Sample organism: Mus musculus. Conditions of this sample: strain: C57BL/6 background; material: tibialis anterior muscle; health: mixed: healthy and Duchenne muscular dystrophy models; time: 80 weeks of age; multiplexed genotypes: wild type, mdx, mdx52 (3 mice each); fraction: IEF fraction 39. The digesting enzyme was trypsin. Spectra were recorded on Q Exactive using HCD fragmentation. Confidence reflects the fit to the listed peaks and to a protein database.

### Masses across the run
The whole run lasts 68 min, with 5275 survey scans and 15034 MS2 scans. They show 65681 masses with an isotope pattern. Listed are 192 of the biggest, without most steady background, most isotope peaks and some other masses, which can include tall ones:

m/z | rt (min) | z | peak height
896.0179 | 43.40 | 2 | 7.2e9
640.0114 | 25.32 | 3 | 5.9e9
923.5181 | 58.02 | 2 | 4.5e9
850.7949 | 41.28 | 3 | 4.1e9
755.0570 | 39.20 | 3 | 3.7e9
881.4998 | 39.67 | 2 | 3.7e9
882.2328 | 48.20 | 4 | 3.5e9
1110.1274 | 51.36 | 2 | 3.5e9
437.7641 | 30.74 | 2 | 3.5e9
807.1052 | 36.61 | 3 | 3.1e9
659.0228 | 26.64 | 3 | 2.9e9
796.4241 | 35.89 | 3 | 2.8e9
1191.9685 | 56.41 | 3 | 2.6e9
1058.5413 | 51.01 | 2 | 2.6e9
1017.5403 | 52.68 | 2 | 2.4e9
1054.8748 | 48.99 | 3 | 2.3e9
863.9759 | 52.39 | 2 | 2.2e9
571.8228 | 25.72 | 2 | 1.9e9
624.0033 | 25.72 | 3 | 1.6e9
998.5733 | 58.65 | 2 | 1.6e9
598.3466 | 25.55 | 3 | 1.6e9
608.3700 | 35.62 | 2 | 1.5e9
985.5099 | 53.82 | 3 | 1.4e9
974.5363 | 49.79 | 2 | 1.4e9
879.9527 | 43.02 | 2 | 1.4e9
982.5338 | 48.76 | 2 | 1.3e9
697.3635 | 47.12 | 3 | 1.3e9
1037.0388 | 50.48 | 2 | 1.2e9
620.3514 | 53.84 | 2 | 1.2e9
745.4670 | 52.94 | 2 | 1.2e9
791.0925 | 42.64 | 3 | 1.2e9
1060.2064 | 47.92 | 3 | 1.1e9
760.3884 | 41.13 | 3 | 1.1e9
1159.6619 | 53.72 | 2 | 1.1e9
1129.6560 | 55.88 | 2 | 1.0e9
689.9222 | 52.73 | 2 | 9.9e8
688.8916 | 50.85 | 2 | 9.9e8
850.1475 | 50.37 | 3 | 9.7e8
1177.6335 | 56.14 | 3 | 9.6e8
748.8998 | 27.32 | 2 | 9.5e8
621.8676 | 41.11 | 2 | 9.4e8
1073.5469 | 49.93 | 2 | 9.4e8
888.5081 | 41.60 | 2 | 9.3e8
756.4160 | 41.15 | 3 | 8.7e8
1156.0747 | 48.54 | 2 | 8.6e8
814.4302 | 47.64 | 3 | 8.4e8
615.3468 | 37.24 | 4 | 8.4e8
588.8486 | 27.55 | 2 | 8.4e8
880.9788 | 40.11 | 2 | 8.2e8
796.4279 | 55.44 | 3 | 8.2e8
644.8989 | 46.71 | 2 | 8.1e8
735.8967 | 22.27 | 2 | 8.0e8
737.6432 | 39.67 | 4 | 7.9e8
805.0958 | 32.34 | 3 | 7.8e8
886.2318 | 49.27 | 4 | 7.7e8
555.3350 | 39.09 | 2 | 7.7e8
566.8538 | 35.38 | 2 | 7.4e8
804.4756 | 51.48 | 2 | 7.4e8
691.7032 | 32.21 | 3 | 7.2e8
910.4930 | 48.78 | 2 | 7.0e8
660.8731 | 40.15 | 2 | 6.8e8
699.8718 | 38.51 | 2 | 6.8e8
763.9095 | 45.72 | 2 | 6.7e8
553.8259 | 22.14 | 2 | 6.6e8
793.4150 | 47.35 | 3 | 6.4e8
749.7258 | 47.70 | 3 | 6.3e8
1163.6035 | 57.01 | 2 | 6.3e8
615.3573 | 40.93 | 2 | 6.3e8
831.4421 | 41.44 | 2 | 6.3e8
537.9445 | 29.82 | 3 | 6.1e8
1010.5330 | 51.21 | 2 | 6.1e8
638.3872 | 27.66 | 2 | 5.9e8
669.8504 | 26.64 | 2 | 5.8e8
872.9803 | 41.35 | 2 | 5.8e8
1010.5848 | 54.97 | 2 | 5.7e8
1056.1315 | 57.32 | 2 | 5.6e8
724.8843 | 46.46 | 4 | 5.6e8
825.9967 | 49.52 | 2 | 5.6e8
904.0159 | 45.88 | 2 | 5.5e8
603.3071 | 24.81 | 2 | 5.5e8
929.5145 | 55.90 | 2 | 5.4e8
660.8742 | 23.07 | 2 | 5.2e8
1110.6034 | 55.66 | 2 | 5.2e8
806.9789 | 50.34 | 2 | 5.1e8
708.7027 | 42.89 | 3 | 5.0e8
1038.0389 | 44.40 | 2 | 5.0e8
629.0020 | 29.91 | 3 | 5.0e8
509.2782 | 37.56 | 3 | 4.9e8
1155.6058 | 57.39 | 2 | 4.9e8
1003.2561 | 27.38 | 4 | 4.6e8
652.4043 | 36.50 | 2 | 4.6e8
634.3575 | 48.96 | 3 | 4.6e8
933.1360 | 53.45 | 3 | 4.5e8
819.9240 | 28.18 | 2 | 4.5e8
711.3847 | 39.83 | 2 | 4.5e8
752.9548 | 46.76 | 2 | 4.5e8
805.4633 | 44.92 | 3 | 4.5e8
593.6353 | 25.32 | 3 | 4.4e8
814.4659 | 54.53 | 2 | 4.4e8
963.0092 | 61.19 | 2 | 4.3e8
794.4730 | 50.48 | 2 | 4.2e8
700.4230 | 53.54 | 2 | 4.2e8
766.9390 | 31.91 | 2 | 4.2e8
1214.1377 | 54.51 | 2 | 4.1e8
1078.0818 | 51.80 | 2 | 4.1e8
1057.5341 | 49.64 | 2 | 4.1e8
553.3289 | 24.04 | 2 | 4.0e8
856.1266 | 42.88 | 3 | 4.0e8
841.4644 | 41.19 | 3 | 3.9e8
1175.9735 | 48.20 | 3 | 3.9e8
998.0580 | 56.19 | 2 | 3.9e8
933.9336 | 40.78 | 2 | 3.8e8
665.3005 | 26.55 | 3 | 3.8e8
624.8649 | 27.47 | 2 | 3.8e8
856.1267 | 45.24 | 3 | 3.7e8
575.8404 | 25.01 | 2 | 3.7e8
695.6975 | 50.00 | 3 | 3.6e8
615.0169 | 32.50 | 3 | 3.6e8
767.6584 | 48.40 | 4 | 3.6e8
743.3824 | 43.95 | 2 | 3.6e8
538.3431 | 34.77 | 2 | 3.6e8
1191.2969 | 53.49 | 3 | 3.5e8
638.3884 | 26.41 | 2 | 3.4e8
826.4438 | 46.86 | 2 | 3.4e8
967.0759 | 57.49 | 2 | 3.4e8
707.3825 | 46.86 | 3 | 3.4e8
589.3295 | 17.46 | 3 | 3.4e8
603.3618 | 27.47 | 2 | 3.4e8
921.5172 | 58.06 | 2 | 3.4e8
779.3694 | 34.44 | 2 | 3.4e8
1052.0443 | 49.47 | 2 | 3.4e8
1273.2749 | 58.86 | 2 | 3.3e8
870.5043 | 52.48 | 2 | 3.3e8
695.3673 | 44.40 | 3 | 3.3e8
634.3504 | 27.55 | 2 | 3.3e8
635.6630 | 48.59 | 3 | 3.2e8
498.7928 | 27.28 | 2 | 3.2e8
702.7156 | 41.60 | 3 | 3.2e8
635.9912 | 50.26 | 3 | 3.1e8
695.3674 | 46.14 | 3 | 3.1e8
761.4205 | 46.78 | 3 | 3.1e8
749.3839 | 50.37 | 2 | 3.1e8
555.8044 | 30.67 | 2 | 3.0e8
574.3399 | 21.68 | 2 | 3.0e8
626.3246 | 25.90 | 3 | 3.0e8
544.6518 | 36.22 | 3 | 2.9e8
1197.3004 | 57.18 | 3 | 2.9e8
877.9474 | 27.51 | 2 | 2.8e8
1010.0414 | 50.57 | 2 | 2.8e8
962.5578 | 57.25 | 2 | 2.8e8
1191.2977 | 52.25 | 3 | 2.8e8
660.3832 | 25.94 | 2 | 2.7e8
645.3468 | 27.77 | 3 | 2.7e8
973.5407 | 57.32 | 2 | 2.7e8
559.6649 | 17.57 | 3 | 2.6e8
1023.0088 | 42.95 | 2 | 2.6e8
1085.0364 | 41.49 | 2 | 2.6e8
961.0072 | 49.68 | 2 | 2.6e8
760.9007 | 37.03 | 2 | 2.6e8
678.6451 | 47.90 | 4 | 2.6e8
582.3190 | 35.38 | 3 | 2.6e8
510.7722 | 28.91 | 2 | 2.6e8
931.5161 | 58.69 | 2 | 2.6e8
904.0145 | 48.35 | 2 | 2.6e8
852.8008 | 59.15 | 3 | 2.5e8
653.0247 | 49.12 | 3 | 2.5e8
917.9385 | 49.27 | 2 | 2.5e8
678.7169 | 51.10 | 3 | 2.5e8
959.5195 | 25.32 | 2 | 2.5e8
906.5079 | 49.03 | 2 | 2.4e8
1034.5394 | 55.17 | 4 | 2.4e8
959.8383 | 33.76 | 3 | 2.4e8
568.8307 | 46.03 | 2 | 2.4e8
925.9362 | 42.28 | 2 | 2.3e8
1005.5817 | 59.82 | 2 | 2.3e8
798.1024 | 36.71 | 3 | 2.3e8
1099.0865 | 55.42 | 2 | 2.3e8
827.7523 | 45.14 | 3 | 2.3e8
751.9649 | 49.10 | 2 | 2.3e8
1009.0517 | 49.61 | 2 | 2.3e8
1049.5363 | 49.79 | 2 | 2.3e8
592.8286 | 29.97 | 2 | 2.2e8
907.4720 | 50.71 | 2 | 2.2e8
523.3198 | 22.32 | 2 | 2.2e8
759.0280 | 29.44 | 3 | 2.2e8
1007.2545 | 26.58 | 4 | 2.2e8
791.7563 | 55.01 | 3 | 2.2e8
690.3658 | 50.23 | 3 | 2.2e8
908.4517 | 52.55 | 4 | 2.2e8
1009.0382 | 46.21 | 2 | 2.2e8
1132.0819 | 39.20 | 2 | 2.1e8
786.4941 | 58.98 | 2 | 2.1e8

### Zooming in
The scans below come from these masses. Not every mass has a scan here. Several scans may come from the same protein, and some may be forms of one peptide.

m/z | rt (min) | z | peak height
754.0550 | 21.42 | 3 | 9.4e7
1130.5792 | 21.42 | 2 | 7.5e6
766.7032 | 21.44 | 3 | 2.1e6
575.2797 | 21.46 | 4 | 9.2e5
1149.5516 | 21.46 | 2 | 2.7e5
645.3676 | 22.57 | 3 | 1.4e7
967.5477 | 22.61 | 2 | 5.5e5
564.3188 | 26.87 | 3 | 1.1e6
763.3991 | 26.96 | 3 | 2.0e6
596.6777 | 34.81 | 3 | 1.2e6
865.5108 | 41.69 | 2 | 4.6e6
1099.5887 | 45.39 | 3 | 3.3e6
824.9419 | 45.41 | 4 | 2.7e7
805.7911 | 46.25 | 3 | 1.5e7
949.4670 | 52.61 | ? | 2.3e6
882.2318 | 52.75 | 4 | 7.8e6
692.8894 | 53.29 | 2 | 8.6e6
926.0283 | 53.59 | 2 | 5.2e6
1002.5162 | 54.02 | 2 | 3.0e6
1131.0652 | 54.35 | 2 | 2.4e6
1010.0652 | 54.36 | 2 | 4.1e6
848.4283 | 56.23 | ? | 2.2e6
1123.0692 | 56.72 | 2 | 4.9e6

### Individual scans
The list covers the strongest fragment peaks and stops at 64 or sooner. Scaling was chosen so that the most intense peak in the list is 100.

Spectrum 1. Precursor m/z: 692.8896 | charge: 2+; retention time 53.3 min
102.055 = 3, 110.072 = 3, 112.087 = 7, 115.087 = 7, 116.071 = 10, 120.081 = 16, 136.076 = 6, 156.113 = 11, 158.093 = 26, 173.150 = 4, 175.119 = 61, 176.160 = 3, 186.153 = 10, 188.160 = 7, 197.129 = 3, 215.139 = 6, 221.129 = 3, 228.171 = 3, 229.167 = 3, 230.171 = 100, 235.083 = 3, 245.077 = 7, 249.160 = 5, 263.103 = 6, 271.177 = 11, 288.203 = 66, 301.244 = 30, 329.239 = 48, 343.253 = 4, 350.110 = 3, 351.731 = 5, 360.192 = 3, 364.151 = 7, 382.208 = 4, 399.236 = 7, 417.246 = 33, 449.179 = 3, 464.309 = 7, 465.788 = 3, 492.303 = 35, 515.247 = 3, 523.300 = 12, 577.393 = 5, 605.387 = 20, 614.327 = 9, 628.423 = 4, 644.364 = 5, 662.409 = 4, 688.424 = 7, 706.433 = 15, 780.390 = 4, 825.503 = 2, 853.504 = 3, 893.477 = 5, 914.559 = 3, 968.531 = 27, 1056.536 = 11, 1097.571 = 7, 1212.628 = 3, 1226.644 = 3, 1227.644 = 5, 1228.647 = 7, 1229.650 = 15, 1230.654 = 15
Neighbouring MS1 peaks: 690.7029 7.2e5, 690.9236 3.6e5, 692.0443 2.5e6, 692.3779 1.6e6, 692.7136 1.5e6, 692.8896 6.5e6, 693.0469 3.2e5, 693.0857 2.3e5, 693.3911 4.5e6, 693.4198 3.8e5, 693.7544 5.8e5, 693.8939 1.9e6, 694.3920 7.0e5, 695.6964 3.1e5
Candidate: [TMT6plex]-VYLTFDELR [confident, 99%]
Protein: Semaphorin-3C (Sema3c, Q62181)
Explained peaks: 230.17 [cleaved tag] | 288.20 [y2] | 175.12 [y1] | 329.24 [b1] | 492.30 [b2] | 417.25 [y3] | 301.24 [a1] | 968.53 [b6] | 158.09 [y1-NH3] | 605.39 [b3] | 120.08 [Imm-F] | 706.43 [b4] | 271.18 [y2-NH3] | 1056.54 [y8] | 688.42 [b4-H2O] | 1097.57 [b7] | 399.24 [y3-H2O] | 364.15 [internal TFD] | 245.08 [internal DE] | 464.31 [a2] | 112.09 [Imm-R-NH3] | 136.08 [Imm-Y] | 215.14 [internal LT] | 263.10 [internal FD] | 577.39 [a3] | 893.48 [y7] | 780.39 [y6] | 197.13 [internal LT-H2O] | 853.50 [b5] | 102.06 [Imm-E] | 515.25 [y4-NH3] | 825.50 [a5]

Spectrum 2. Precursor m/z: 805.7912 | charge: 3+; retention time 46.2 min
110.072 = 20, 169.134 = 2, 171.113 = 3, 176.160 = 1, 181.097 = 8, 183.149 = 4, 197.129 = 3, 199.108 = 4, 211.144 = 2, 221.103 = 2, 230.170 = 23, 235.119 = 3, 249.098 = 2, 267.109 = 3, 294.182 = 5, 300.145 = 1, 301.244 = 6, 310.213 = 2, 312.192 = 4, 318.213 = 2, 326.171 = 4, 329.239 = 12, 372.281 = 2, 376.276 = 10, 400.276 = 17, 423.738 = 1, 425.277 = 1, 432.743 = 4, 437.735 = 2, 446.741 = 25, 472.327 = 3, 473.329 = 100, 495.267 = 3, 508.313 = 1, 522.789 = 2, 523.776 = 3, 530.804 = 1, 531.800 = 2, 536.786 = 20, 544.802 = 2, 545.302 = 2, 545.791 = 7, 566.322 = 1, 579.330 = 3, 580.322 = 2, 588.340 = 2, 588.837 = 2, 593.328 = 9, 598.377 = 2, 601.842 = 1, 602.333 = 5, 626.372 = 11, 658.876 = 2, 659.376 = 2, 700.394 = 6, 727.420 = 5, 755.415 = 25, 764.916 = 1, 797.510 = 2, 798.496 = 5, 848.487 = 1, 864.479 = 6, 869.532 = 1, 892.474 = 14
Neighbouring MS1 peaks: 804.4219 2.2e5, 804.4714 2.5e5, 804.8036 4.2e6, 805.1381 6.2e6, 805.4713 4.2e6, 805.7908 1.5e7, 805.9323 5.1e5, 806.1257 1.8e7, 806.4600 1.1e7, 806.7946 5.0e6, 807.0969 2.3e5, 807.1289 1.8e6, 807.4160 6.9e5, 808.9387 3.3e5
Candidate: [TMT6plex]-VAPEEHPTLLTEAPLN[Deamidated]PK[TMT6plex] [probable, 95%]
Protein: Actin, alpha skeletal muscle (Acta1, P68134) (or a close relative)
Explained peaks: 473.33 [y2] | 755.42 [b5] | 446.74 [b6^2] | 230.17 [cleaved tag] | 536.79 [b8-H2O^2] | 110.07 [Imm-H] | 400.28 [b2] | 892.47 [b6] | 329.24 [b1] | 626.37 [b4] | 376.28 [y1] | 593.33 [b9-H2O^2] | 181.10 [internal PT-H2O] | 545.79 [b8^2] | 864.48 [a6] | 301.24 [a1] | 700.39 [b11-H2O^2] | 294.18 [internal PTL-H2O] | 602.33 [b9^2] | 798.50 [y5] | 727.42 [a5] | 326.17 [internal PLN[Deamidated]] | 199.11 [internal PT] | 183.15 [internal PL-CO] | 312.19 [internal PTL] | 267.11 [internal EH] | 495.27 [b7^2] | 235.12 [internal HP] | 171.11 [internal PT-CO] | 598.38 [a4] | 437.74 [b6-H2O^2] | 659.38 [b10^2+i] | 249.10 [internal EH-H2O] | 211.14 [internal PL] | 658.88 [b10^2] | 372.28 [a2] | 764.92 [b12-H2O^2] | 869.53 [y6] | 425.28 [internal PTLL]

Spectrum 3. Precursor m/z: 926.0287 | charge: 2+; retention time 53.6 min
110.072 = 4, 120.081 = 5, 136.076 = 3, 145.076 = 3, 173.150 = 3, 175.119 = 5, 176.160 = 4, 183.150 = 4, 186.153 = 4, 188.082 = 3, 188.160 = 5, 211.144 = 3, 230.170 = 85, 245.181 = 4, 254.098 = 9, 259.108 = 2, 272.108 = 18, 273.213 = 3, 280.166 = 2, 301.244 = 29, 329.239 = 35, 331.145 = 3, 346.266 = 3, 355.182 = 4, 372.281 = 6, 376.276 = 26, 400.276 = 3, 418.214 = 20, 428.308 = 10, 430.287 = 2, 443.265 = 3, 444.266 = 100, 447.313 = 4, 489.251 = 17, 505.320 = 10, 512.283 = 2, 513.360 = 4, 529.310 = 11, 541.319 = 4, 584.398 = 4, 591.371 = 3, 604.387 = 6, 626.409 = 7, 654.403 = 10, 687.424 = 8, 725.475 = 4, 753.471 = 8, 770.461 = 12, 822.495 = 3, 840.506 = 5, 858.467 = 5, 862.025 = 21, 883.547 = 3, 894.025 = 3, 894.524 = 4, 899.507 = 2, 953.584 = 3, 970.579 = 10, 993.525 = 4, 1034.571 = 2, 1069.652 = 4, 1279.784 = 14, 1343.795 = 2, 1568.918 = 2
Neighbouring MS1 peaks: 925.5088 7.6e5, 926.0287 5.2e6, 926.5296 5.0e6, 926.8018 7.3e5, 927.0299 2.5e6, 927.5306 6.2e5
Candidate: [TMT6plex]-VDPLVSLM[Oxidation]M[Oxidation]VEK[TMT6plex] [confident, 99%]
Protein: 26S proteasome regulatory subunit 8 (Psmc5, P62196)
Explained peaks: 444.27 [b2] | 230.17 [cleaved tag] | 329.24 [b1] | 301.24 [a1] | 376.28 [y1] | 654.40 [b4] | 505.32 [y2] | 687.42 [y4-CH4SO] | 753.47 [b5] | 626.41 [a4] | 604.39 [y3] | 840.51 [b6] | 894.52 [precursor-CH4SO^2+i] | 725.48 [a5] | 993.53 [y6-H2O] | 541.32 [b3] | 894.03 [precursor-CH4SO^2] | 953.58 [b7] | 822.50 [b6-H2O] | 1034.57 [y7-CH4SO]

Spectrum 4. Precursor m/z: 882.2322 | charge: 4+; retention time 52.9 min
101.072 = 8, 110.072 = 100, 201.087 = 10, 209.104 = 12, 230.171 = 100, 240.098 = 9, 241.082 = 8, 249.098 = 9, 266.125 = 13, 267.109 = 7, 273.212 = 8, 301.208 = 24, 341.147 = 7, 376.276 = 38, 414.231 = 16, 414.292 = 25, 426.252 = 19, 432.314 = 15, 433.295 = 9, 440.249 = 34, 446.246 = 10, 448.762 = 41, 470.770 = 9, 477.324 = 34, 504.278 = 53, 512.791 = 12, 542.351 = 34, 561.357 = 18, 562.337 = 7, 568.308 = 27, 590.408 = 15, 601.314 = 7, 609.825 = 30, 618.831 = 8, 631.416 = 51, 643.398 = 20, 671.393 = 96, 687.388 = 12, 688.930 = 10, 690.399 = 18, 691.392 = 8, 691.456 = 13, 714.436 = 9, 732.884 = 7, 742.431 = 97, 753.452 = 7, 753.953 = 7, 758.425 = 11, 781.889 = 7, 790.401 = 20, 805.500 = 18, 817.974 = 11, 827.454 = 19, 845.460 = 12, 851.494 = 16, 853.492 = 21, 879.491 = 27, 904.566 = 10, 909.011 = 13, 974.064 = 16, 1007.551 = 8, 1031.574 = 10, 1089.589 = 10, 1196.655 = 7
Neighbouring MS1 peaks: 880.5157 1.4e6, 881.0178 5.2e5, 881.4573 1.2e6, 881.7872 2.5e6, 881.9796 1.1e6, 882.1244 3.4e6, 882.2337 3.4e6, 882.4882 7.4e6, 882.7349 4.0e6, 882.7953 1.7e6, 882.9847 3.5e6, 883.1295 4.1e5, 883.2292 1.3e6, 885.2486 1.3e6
Candidate: [TMT6plex]-ALQEAHQQTLDDLQAEEDK[TMT6plex]VNTLTK[TMT6plex] [confident, 99%]
Protein: Myosin-4 (Myh4, Q5SX39) (or a close relative)
Explained peaks: 110.07 [Imm-H] | 230.17 [cleaved tag] | 742.43 [b5] | 671.39 [b4] | 504.28 [b7^2] | 631.42 [y7^2] | 376.28 [y1] | 542.35 [b3] | 477.32 [y2] | 440.25 [b6^2] | 609.83 [b9-H2O^2] | 879.49 [b6] | 568.31 [b8^2] | 414.29 [b2] | 301.21 [b1] | 853.49 [y11^2] | 790.40 [b12^2] | 643.40 [a4] | 805.50 [y5] | 974.06 [y13^2] | 851.49 [a6] | 590.41 [y3] | 909.01 [y12-NH3^2] | 691.46 [y4] | 266.13 [internal HQ] | 209.10 [internal AH] | 817.97 [y10^2] | 201.09 [internal EA] | 1031.57 [y14^2] | 688.93 [y8^2] | 904.57 [y6] | 714.44 [a5] | 1007.55 [b7] | 273.21 [a1] | 618.83 [b9^2] | 101.07 [Imm-Q] | 753.95 [y9^2+i] | 781.89 [b12-NH3^2] | 753.45 [y9^2] | 732.88 [b11^2]

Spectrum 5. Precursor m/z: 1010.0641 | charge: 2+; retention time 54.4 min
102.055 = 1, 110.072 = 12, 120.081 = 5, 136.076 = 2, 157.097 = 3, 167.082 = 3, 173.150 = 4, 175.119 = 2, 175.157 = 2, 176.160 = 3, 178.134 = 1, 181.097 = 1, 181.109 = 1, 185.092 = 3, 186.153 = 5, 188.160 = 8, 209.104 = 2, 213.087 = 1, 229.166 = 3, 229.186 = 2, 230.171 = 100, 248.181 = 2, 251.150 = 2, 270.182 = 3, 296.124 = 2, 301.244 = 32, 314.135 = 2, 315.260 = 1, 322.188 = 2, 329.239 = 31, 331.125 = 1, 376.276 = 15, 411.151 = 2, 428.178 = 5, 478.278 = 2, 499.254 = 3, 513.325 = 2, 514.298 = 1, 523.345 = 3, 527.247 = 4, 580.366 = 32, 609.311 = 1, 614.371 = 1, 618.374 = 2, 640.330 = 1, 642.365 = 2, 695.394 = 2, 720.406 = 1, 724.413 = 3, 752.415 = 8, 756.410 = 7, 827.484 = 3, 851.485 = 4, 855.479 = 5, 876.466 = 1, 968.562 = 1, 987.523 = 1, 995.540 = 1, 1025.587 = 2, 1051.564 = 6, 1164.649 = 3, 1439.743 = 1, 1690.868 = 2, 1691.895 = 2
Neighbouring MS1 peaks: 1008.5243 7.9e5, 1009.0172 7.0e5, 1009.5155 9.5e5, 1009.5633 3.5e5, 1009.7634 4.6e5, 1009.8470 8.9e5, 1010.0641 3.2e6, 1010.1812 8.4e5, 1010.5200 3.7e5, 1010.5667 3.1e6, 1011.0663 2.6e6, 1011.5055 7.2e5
Candidate: [TMT6plex]-VPSENVLGE[Methyl]VGDGFK[TMT6plex] [probable, 90%]
Protein: Very long-chain specific acyl-CoA dehydrogenase, mitochondrial (Acadvl, P50544)
Explained peaks: 230.17 [cleaved tag] | 580.37 [y3] | 301.24 [a1] | 329.24 [b1] | 376.28 [y1] | 752.42 [y5] | 756.41 [b5] | 1051.56 [y8] | 428.18 [internal PSEN] | 120.08 [Imm-F] | 855.48 [b6] | 851.49 [y6] | 527.25 [internal PSENV] | 157.10 [internal VG] | 523.35 [y2] | 827.48 [a6] | 270.18 [internal VLG] | 1164.65 [y9] | 185.09 [internal PS] | 167.08 [internal PS-H2O] | 642.37 [b4] | 695.39 [y4] | 296.12 [internal PSE-H2O] | 314.14 [internal PSE] | 1025.59 [b8] | 513.33 [b3] | 968.56 [b7] | 614.37 [a4] | 331.13 [internal SEN] | 640.33 [internal PSENVL] | 102.06 [Imm-E]

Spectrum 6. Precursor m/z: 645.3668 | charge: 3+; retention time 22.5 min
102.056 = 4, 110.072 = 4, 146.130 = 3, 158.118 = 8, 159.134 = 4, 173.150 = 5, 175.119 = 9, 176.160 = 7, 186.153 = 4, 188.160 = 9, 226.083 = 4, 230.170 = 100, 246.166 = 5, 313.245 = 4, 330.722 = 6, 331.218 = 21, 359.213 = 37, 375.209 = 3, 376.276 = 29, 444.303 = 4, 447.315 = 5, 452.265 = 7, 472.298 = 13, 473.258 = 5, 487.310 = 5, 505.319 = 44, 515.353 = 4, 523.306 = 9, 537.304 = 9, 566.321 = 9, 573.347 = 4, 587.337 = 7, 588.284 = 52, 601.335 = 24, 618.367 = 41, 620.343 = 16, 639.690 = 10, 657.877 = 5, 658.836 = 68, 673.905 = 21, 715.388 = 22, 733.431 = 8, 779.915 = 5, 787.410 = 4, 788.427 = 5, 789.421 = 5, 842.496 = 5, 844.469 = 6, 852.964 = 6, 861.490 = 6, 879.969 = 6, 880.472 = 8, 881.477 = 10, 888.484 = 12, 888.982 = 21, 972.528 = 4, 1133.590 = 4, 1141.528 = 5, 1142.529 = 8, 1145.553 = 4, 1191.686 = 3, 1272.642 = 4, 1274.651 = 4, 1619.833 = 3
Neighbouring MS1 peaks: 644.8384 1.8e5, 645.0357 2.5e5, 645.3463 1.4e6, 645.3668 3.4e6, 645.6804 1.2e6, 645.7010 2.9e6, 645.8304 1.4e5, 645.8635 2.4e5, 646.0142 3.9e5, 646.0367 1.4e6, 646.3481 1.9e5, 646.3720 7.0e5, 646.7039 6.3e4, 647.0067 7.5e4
Candidate: [TMT6plex]-ENDK[TMT6plex]QQLDEK[TMT6plex] [confident, 99%]
Protein: Myosin-4 (Myh4, Q5SX39) (or a close relative)
Explained peaks: 230.17 [cleaved tag] | 588.28 [b3] | 505.32 [y2] | 359.21 [b1] | 376.28 [y1] | 601.34 [b6^2] | 715.39 [b8^2] | 673.91 [y7^2] | 331.22 [a1] | 620.34 [y3] | 639.69 [precursor-NH3^3] | 537.30 [b5^2] | 733.43 [y4] | 587.34 [internal NDK[TMT6plex]] | 844.47 [y5-NH3] | 861.49 [y5] | 487.31 [y2-H2O] | 473.26 [b2] | 779.92 [b9^2] | 657.88 [b7^2] | 102.06 [Imm-E] | 972.53 [y6-NH3]

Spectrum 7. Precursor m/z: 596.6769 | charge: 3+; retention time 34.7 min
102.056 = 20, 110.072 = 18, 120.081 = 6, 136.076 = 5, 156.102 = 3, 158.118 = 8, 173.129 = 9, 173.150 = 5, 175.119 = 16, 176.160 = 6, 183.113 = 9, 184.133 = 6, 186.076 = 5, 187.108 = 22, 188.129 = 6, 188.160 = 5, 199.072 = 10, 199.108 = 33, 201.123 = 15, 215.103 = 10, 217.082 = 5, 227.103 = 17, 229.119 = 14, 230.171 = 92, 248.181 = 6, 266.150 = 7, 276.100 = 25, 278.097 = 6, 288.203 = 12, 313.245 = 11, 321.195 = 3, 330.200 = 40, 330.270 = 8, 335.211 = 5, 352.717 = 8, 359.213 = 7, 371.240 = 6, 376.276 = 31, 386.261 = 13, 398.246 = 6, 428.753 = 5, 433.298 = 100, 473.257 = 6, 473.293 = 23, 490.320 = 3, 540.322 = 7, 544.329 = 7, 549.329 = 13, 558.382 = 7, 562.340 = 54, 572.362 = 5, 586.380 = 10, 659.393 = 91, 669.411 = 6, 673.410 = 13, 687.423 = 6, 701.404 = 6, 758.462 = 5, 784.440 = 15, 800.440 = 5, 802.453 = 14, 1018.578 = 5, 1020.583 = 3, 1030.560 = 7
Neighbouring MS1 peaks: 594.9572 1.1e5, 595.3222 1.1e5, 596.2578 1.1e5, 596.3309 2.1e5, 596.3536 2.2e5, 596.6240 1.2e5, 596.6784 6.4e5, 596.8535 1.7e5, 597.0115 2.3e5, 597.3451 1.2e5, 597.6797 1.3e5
Candidate: ESLK[TMT6plex]DVEVPEGK[TMT6plex] [confident, 99%]
Protein: Obscurin (Obscn, A2AAJ9)
Explained peaks: 433.30 [y2] | 230.17 [cleaved tag] | 659.39 [y4] | 562.34 [y3] | 330.20 [y4^2] | 199.11 [internal PE-CO] | 376.28 [y1] | 473.29 [internal K[TMT6plex]D] | 187.11 [internal DV-CO] | 102.06 [a1] | 227.10 [internal PE] | 201.12 [internal SL] | 784.44 [b5-H2O] | 802.45 [b5] | 229.12 [internal VE] | 673.41 [internal SLK[TMT6plex]D] | 586.38 [internal LK[TMT6plex]D] | 199.07 [b2-H2O] | 215.10 [internal DV] | 173.13 [internal SL-CO] | 183.11 [internal SL-H2O] | 558.38 [internal SLK[TMT6plex]] | 544.33 [y3-H2O] | 1030.56 [b7] | 701.40 [internal K[TMT6plex]DVE] | 669.41 [b4-H2O] | 687.42 [b4] | 572.36 [internal K[TMT6plex]DV] | 758.46 [y5] | 217.08 [b2] | 335.21 [b4-H2O^2] | 321.20 [y4-H2O^2]

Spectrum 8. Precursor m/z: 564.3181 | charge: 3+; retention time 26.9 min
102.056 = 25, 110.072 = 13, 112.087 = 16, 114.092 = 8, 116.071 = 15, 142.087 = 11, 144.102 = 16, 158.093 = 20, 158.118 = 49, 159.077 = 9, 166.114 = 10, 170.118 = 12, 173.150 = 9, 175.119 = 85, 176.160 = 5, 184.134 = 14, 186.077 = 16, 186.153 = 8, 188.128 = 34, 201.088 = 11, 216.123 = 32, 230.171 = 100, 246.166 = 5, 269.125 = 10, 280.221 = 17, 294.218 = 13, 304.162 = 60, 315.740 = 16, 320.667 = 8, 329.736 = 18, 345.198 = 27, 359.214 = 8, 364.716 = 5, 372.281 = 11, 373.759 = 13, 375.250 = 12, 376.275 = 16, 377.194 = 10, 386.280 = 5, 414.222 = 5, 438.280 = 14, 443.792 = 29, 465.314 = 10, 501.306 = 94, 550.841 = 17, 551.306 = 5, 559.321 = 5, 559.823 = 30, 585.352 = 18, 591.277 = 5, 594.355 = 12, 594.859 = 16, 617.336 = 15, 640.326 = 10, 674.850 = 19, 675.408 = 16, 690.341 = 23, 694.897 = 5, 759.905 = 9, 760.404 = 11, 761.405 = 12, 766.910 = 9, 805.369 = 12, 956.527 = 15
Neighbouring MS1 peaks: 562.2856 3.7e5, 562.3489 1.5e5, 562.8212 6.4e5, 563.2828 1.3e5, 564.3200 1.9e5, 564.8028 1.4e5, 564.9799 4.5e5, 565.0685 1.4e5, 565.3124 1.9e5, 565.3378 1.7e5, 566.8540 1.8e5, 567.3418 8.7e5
Candidate: [TMT6plex]-K[TMT6plex]ALDDVSAEER [confident, 99%]
Protein: Obscurin (Obscn, A2AAJ9)
Explained peaks: 230.17 [cleaved tag] | 501.31 [b5^2] | 175.12 [y1] | 304.16 [y2] | 443.79 [b4^2] | 102.06 [Imm-E] | 690.34 [y6] | 158.09 [y1-NH3] | 329.74 [b2^2] | 585.35 [b7-H2O^2] | 550.84 [b6^2] | 112.09 [Imm-R-NH3] | 594.86 [b7^2+i] | 294.22 [b1^2] | 594.36 [b7^2] | 805.37 [y7] | 386.28 [b3^2] | 591.28 [y5]

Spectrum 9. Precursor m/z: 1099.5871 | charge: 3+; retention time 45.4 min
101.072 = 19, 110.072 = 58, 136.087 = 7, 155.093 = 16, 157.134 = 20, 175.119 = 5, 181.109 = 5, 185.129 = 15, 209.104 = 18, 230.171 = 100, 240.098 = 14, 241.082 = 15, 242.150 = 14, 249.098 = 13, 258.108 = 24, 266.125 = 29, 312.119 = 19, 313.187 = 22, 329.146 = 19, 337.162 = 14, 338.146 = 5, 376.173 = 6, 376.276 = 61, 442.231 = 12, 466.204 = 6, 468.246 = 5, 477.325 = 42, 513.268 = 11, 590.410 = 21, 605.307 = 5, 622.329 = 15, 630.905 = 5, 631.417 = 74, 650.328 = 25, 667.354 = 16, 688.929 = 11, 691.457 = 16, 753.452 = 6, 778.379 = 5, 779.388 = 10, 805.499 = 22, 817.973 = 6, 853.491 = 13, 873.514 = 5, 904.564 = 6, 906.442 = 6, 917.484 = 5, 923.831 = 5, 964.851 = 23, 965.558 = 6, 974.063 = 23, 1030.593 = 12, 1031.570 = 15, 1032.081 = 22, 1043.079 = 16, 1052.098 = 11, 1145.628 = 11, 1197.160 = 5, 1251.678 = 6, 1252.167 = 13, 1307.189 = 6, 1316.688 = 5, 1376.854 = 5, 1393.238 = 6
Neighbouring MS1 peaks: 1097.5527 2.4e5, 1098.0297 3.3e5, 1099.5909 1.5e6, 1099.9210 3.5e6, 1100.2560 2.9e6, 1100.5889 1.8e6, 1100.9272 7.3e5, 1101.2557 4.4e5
Relative to scan 4, this peptide measures about 229.16 Da lighter. Recurring here: scan 4's y6, y7^2, y8^2, y9^2, y10^2, y11^2, y13^2 and y14^2. Moved by the same mass: scan 4's b2 to 185.13, b3 to 313.19, b4 to 442.23, b5 to 513.27, b6 to 650.33.
Candidate: ALQEAHQQTLDDLQAEEDK[TMT6plex]VNTLTK[TMT6plex] [confident, 99%]
Protein: Myosin-4 (Myh4, Q5SX39) (or a close relative)
Explained peaks: 230.17 [cleaved tag] | 631.42 [y7^2] | 376.28 [y1] | 110.07 [Imm-H] | 477.33 [y2] | 266.13 [internal HQ] | 650.33 [b6] | 258.11 [internal QE] | 974.06 [y13^2] | 805.50 [y5] | 313.19 [b3] | 590.41 [y3] | 157.13 [a2] | 329.15 [internal QEA] | 101.07 [Imm-Q] | 209.10 [internal AH] | 691.46 [y4] | 1031.57 [y14^2] | 185.13 [b2] | 622.33 [a6] | 337.16 [internal AHQ] | 240.10 [internal QE-H2O] | 242.15 [internal LQ] | 853.49 [y11^2] | 442.23 [b4] | 1145.63 [y16^2] | 513.27 [b5] | 688.93 [y8^2] | 906.44 [b8] | 904.56 [y6] | 965.56 [y13-NH3^2] | 817.97 [y10^2] | 1251.68 [y18-NH3^2] | 753.45 [y9^2] | 466.20 [internal QEAH] | 338.15 [internal EAH] | 778.38 [b7] | 181.11 [internal AH-CO] | 1376.85 [y8]

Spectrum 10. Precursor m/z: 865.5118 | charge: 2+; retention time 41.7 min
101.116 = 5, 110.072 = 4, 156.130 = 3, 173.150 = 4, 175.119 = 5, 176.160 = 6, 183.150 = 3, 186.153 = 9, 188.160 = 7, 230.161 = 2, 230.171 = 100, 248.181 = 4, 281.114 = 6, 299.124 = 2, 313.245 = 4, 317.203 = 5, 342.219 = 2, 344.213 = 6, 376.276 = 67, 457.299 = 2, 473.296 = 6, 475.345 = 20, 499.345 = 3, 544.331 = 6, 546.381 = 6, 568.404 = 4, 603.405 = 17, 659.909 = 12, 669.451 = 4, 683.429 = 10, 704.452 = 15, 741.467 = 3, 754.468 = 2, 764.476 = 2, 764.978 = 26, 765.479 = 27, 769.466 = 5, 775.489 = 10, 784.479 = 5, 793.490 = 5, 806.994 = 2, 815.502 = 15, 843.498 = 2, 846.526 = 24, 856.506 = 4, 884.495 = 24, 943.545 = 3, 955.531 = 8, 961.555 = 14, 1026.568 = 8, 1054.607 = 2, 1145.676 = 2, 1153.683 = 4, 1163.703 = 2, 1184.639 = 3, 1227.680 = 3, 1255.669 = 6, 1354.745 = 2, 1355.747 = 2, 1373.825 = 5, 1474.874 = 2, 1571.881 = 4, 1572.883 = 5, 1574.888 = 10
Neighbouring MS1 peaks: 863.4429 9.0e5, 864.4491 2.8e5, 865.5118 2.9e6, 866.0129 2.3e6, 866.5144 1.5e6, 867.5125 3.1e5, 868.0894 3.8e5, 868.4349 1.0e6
Candidate: [TMT6plex]-TPIK[Succinyl]DAATGAVK[TMT6plex] [probable, 90%]
Protein: Very long-chain specific acyl-CoA dehydrogenase, mitochondrial (Acadvl, P50544)
Explained peaks: 230.17 [cleaved tag] | 376.28 [y1] | 884.50 [b5] | 846.53 [y7] | 475.35 [y2] | 603.41 [y4] | 704.45 [y5] | 961.56 [y8] | 775.49 [y6] | 1026.57 [b7] | 955.53 [b6] | 546.38 [y3] | 1255.67 [b10] | 769.47 [b4] | 856.51 [precursor-H2O^2] | 741.47 [a4] | 943.55 [y8-H2O] | 1184.64 [b9] | 1227.68 [a10] | 1355.75 [b11+i] | 1354.75 [b11]

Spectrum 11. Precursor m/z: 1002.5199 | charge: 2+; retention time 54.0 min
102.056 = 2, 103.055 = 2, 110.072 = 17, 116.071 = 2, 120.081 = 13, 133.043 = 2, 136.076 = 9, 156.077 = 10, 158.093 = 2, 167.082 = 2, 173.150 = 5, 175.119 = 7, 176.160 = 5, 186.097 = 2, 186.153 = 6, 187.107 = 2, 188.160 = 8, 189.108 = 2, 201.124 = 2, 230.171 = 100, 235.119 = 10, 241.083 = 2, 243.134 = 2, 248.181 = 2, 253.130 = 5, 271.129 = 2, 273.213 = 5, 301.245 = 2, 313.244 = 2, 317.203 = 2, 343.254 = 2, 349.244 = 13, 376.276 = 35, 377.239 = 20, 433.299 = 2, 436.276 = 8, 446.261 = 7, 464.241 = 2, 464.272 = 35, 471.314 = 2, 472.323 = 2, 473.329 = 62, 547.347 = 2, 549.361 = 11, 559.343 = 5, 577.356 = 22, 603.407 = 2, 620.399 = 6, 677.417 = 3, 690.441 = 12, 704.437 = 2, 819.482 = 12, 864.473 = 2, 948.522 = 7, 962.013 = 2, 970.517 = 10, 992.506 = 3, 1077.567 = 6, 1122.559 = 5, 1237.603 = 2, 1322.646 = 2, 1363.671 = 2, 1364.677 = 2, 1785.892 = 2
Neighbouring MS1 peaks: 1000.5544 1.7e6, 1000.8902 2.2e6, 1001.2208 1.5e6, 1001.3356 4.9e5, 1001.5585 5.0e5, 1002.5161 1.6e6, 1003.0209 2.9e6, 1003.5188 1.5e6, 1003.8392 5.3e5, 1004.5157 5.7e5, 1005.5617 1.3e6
Candidate: [TMT6plex]-FSILEEEC[Carbamidomethyl]M[Oxidation]FPK[TMT6plex] [confident, 99%]
Protein: Myosin-4 (Myh4, Q5SX39) (or a close relative)
Explained peaks: 230.17 [cleaved tag] | 473.33 [y2] | 464.27 [b2] | 376.28 [y1] | 577.36 [b3] | 377.24 [b1] | 349.24 [a1] | 120.08 [Imm-F] | 690.44 [b4] | 819.48 [b5] | 549.36 [a3] | 970.52 [precursor-CH4SO^2] | 436.28 [a2] | 446.26 [b2-H2O] | 948.52 [b6] | 620.40 [y3] | 1077.57 [b7] | 559.34 [b3-H2O] | 992.51 [y6-CH4SO] | 243.13 [internal LE] | 1364.68 [y9-CH4SO+i] | 133.04 [Imm-C(cam)] | 1363.67 [y9-CH4SO] | 102.06 [Imm-E] | 1237.60 [b8] | 201.12 [internal SI]

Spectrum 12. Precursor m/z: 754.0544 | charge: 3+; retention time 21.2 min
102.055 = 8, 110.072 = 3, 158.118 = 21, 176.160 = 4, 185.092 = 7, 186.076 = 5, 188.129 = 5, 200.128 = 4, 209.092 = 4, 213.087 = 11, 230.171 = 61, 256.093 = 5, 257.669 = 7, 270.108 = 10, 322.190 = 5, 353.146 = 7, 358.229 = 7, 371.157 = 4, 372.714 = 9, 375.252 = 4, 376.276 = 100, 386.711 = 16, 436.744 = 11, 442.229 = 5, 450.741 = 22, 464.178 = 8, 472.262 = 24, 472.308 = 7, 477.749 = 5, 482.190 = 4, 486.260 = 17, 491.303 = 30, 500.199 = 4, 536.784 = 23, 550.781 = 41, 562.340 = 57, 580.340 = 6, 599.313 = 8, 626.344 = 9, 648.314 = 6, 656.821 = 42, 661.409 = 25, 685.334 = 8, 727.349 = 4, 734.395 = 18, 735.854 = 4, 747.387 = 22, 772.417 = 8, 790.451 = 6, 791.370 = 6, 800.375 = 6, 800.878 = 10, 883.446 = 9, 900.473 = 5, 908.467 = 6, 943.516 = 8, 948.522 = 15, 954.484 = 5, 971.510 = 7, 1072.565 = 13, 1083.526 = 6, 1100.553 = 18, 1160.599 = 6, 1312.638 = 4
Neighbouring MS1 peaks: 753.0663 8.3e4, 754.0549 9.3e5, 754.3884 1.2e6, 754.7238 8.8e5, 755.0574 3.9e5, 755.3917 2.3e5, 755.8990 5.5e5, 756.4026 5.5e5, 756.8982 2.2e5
Candidate: [TMT6plex]-QREEQAEPDGTEVADK[TMT6plex] [confident, 99%]
Protein: Myosin-4 (Myh4, Q5SX39) (or a close relative)
Explained peaks: 376.28 [y1] | 230.17 [cleaved tag] | 562.34 [y3] | 656.82 [b9^2] | 550.78 [b7^2] | 491.30 [y2] | 661.41 [y4] | 450.74 [b5^2] | 1100.55 [b7] | 486.26 [b6^2] | 386.71 [b4^2] | 948.52 [y7] | 1072.57 [a7] | 213.09 [internal PD] | 800.88 [y13-NH3^2] | 270.11 [internal PDG] | 883.45 [b5-NH3] | 626.34 [b3-NH3] | 943.52 [a6] | 599.31 [b8^2] | 102.06 [Imm-E] | 772.42 [b4] | 685.33 [b10^2] | 358.23 [b1] | 185.09 [internal PD-CO] | 257.67 [b2^2] | 971.51 [b6] | 648.31 [b9-NH3^2] | 800.38 [b12^2] | 1160.60 [y9] | 791.37 [b12-H2O^2] | 790.45 [y5] | 1083.53 [b7-NH3] | 900.47 [b5] | 954.48 [b6-NH3] | 442.23 [b5-NH3^2] | 477.75 [b6-NH3^2] | 322.19 [b3^2] | 500.20 [internal PDGTE] | 735.85 [b11^2] | 1312.64 [b9] | 371.16 [internal PDGT] | 727.35 [b11-NH3^2]

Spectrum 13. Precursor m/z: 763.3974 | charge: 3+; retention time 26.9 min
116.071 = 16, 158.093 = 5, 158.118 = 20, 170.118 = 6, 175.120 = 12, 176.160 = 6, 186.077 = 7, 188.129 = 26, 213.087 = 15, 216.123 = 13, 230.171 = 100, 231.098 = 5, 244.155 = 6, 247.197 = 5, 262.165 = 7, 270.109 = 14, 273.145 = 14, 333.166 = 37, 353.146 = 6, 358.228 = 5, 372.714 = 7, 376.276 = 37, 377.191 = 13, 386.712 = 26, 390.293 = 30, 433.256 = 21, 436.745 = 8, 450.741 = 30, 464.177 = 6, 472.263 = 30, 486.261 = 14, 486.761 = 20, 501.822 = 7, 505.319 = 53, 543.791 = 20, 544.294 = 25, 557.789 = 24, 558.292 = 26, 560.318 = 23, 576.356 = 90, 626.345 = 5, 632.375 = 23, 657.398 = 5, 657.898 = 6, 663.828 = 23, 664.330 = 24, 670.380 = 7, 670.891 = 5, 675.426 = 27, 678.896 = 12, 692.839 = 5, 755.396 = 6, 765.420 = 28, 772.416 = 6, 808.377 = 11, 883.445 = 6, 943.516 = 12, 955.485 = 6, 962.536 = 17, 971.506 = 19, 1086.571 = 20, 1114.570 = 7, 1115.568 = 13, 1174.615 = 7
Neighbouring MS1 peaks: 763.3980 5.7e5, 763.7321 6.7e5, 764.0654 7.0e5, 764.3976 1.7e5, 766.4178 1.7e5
Candidate: unidentified

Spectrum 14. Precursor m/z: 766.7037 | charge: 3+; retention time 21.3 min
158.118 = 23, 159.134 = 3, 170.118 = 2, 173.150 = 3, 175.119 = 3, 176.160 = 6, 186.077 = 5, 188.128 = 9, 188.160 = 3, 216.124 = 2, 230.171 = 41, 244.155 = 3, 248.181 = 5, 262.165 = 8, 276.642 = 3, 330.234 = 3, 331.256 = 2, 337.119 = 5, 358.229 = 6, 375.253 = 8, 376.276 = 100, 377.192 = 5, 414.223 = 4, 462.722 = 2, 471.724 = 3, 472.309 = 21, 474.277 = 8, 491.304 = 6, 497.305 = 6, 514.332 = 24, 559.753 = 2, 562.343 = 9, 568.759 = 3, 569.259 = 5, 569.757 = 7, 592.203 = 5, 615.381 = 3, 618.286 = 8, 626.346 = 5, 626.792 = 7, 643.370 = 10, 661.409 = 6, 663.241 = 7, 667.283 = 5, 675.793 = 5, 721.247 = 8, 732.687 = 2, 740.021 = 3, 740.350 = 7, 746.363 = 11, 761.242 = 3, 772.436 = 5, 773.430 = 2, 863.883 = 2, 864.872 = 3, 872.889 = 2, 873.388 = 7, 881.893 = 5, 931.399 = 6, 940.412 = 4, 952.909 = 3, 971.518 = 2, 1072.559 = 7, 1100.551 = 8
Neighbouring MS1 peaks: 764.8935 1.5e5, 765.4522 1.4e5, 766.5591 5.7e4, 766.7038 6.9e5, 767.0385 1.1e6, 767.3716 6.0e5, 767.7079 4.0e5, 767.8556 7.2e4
Relative to scan 12, this peptide measures about 37.95 Da heavier. The peaks in common include that scan's b1, y1, y2, y3 and y4. Shifted by that mass, divided by the ion's charge: scan 12's b7^2 to 569.76, b8^2 to 618.29, b9^2 to 675.79.
Candidate: [TMT6plex]-QREEQAEPDGTEVADK[TMT6plex] with a calcium ion in place of two protons (+37.947 Da); the site is not settled [probable, 90%]
Protein: Myosin-4 (Myh4, Q5SX39) (or a close relative)
Explained peaks: 376.28 [y1] | 230.17 [cleaved tag] | 514.33 [b2] | 643.37 [b3] | 562.34 [y3] | 618.29 [b8^2] | 474.28 [y2-NH3] | 569.76 [b7^2] | 497.31 [b2-NH3] | 358.23 [b1] | 661.41 [y4] | 491.30 [y2] | 667.28 [b9-NH3^2] | 626.35 [b3-NH3] | 772.44 [y5-H2O] | 675.79 [b9^2] | 330.23 [a1] | 615.38 [a3] | 952.91 [b15-H2O^2] | 773.43 [y5-NH3]

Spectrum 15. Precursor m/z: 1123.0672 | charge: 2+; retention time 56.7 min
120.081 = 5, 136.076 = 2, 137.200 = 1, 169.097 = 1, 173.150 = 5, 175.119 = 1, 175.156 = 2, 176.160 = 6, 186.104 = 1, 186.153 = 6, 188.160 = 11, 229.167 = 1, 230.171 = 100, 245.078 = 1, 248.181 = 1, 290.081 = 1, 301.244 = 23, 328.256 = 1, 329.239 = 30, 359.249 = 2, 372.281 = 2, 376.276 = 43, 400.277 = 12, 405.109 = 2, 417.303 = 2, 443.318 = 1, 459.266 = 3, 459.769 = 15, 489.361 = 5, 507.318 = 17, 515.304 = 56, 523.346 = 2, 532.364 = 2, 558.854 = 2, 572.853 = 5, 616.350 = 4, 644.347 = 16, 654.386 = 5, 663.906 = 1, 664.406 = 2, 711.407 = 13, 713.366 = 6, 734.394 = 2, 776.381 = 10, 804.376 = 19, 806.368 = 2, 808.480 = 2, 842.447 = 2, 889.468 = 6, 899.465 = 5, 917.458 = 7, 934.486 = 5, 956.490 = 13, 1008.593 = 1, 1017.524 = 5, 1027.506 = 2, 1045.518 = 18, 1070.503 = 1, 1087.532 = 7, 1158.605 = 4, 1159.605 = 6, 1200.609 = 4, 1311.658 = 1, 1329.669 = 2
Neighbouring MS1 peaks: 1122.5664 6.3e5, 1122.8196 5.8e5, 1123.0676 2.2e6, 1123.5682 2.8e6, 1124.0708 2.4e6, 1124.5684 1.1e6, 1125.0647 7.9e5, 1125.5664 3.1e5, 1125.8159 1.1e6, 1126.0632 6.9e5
Candidate: [TMT6plex]-VADEC[Carbamidomethyl]IQIMGGMGFMK[TMT6plex] [confident, 99%]
Protein: Very long-chain specific acyl-CoA dehydrogenase, mitochondrial (Acadvl, P50544)
Explained peaks: 230.17 [cleaved tag] | 515.30 [b3] | 376.28 [y1] | 329.24 [b1] | 301.24 [a1] | 804.38 [b5] | 1045.52 [b7] | 507.32 [y2] | 644.35 [b4] | 956.49 [y7] | 711.41 [y4] | 400.28 [b2] | 776.38 [a5] | 917.46 [b6] | 1087.53 [y8] | 889.47 [a6] | 120.08 [Imm-F] | 654.39 [y3] | 899.47 [y6] | 1017.52 [a7] | 616.35 [a4] | 1158.61 [b8] | 1200.61 [y9] | 842.45 [y5] | 405.11 [internal DEC[Carbamidomethyl]] | 1027.51 [b7-H2O] | 359.25 [y1-NH3] | 372.28 [a2] | 1070.50 [y8-NH3] | 245.08 [internal DE] | 290.08 [internal EC[Carbamidomethyl]] | 1311.66 [y10-NH3]

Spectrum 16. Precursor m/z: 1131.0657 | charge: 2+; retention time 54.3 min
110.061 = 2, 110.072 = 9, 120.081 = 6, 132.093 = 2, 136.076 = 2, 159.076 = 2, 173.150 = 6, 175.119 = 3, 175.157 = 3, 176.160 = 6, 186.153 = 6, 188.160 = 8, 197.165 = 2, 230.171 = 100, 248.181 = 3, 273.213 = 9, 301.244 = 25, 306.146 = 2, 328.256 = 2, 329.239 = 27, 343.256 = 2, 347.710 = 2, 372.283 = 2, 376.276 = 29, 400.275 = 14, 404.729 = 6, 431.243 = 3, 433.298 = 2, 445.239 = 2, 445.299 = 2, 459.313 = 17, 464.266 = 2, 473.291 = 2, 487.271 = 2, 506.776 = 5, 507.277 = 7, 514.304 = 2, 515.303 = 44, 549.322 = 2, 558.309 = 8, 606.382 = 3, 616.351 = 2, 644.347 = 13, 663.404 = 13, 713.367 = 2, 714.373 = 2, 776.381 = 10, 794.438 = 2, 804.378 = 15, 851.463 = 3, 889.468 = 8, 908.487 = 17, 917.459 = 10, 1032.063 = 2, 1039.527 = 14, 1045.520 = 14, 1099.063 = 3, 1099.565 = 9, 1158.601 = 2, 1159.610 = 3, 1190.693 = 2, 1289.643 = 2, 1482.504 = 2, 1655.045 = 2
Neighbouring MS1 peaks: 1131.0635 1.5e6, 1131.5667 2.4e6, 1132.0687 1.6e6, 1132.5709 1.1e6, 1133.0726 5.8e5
Against scan 15, this peptide measures about 16.00 Da heavier. The peaks in common include scan 15's b2, b3, b4, b5, b6, b7, b8 and y1.
Candidate: [TMT6plex]-VADEC[Carbamidomethyl]IQIMGGM[Oxidation]GFMK[TMT6plex] [possible, 50%] or [TMT6plex]-VADEC[Carbamidomethyl]IQIMGGMGFM[Oxidation]K[TMT6plex] [possible, 40%] or [TMT6plex]-VADEC[Carbamidomethyl]IQIM[Oxidation]GGMGFMK[TMT6plex] [unlikely, 5%]
Protein: Very long-chain specific acyl-CoA dehydrogenase, mitochondrial (Acadvl, P50544)
Explained peaks (best match): 230.17 [cleaved tag] | 515.30 [b3] | 376.28 [y1] | 329.24 [b1] | 301.24 [a1] | 908.49 [y7-CH4SO] | 804.38 [b5] | 1039.53 [y8-CH4SO] | 1045.52 [b7] | 400.28 [b2] | 644.35 [b4] | 776.38 [a5] | 917.46 [b6] | 889.47 [a6] | 120.08 [Imm-F] | 851.46 [y6-CH4SO] | 1159.61 [b8+i] | 1099.06 [precursor-CH4SO^2] | 1289.64 [b9] | 372.28 [a2] | 616.35 [a4] | 1158.60 [b8]

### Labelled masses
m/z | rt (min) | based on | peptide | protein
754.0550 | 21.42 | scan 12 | [TMT6plex]-QREEQAEPDGTEVADK[TMT6plex] | Myh4 (or a close relative)
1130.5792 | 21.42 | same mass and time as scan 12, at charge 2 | [TMT6plex]-QREEQAEPDGTEVADK[TMT6plex] | Myh4 (or a close relative)
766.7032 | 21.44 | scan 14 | [TMT6plex]-QREEQAEPDGTEVADK[TMT6plex], carrying a calcium ion in place of two protons (+37.947 Da) at an undetermined site | Myh4 (or a close relative)
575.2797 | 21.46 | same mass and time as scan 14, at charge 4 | [TMT6plex]-QREEQAEPDGTEVADK[TMT6plex] with a calcium ion in place of two protons (+37.947 Da) (unlocalised) | Myh4 (or a close relative)
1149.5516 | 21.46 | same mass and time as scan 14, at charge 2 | [TMT6plex]-QREEQAEPDGTEVADK[TMT6plex] with a calcium ion in place of two protons (+37.947 Da) (unlocalised) | Myh4 (or a close relative)
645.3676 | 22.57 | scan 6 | [TMT6plex]-ENDK[TMT6plex]QQLDEK[TMT6plex] | Myh4 (or a close relative)
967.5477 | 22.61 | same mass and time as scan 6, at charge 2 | [TMT6plex]-ENDK[TMT6plex]QQLDEK[TMT6plex] | Myh4 (or a close relative)
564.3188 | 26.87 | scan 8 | [TMT6plex]-K[TMT6plex]ALDDVSAEER | Obscn
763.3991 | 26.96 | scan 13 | not assigned | -
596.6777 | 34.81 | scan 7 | ESLK[TMT6plex]DVEVPEGK[TMT6plex] | Obscn
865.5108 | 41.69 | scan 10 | [TMT6plex]-TPIK[Succinyl]DAATGAVK[TMT6plex] | Acadvl
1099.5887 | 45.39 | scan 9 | ALQEAHQQTLDDLQAEEDK[TMT6plex]VNTLTK[TMT6plex] | Myh4 (or a close relative)
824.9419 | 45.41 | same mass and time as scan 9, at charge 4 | ALQEAHQQTLDDLQAEEDK[TMT6plex]VNTLTK[TMT6plex] | Myh4 (or a close relative)
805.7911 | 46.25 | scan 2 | [TMT6plex]-VAPEEHPTLLTEAPLN[Deamidated]PK[TMT6plex] | Acta1 (or a close relative)
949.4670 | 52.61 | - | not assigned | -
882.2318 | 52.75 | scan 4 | [TMT6plex]-ALQEAHQQTLDDLQAEEDK[TMT6plex]VNTLTK[TMT6plex] | Myh4 (or a close relative)
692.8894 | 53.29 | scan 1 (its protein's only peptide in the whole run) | [TMT6plex]-VYLTFDELR | Sema3c (rests on one peptide)
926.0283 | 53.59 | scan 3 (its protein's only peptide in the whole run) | [TMT6plex]-VDPLVSLM[Oxidation]M[Oxidation]VEK[TMT6plex] | Psmc5 (rests on one peptide)
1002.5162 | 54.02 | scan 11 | [TMT6plex]-FSILEEEC[Carbamidomethyl]M[Oxidation]FPK[TMT6plex] | Myh4 (or a close relative)
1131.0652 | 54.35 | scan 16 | [TMT6plex]-VADEC[Carbamidomethyl]IQIMGGM[Oxidation]GFMK[TMT6plex] (site uncertain) | Acadvl
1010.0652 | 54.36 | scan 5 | [TMT6plex]-VPSENVLGE[Methyl]VGDGFK[TMT6plex] | Acadvl
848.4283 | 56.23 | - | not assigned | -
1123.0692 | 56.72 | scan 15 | [TMT6plex]-VADEC[Carbamidomethyl]IQIMGGMGFMK[TMT6plex] | Acadvl

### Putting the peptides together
- Scans 4, 6, 9, 11, 12 and 14: 4 peptides of Myosin-4 (Myh4, Q5SX39). These scans cover residues 371-386, 534-545, 1002-1026 and 1074-1083 of its 1939 residues. Each could also come from a close relative.
- Scans 5, 10, 15 and 16: 3 peptides of Very long-chain specific acyl-CoA dehydrogenase, mitochondrial (Acadvl, P50544). These scans cover residues 266-277, 318-332 and 430-445 of its 656 residues.
- Scans 7 and 8: 2 peptides of Obscurin (Obscn, A2AAJ9). These scans cover residues 3083-3093 and 3621-3632 of its 8886 residues.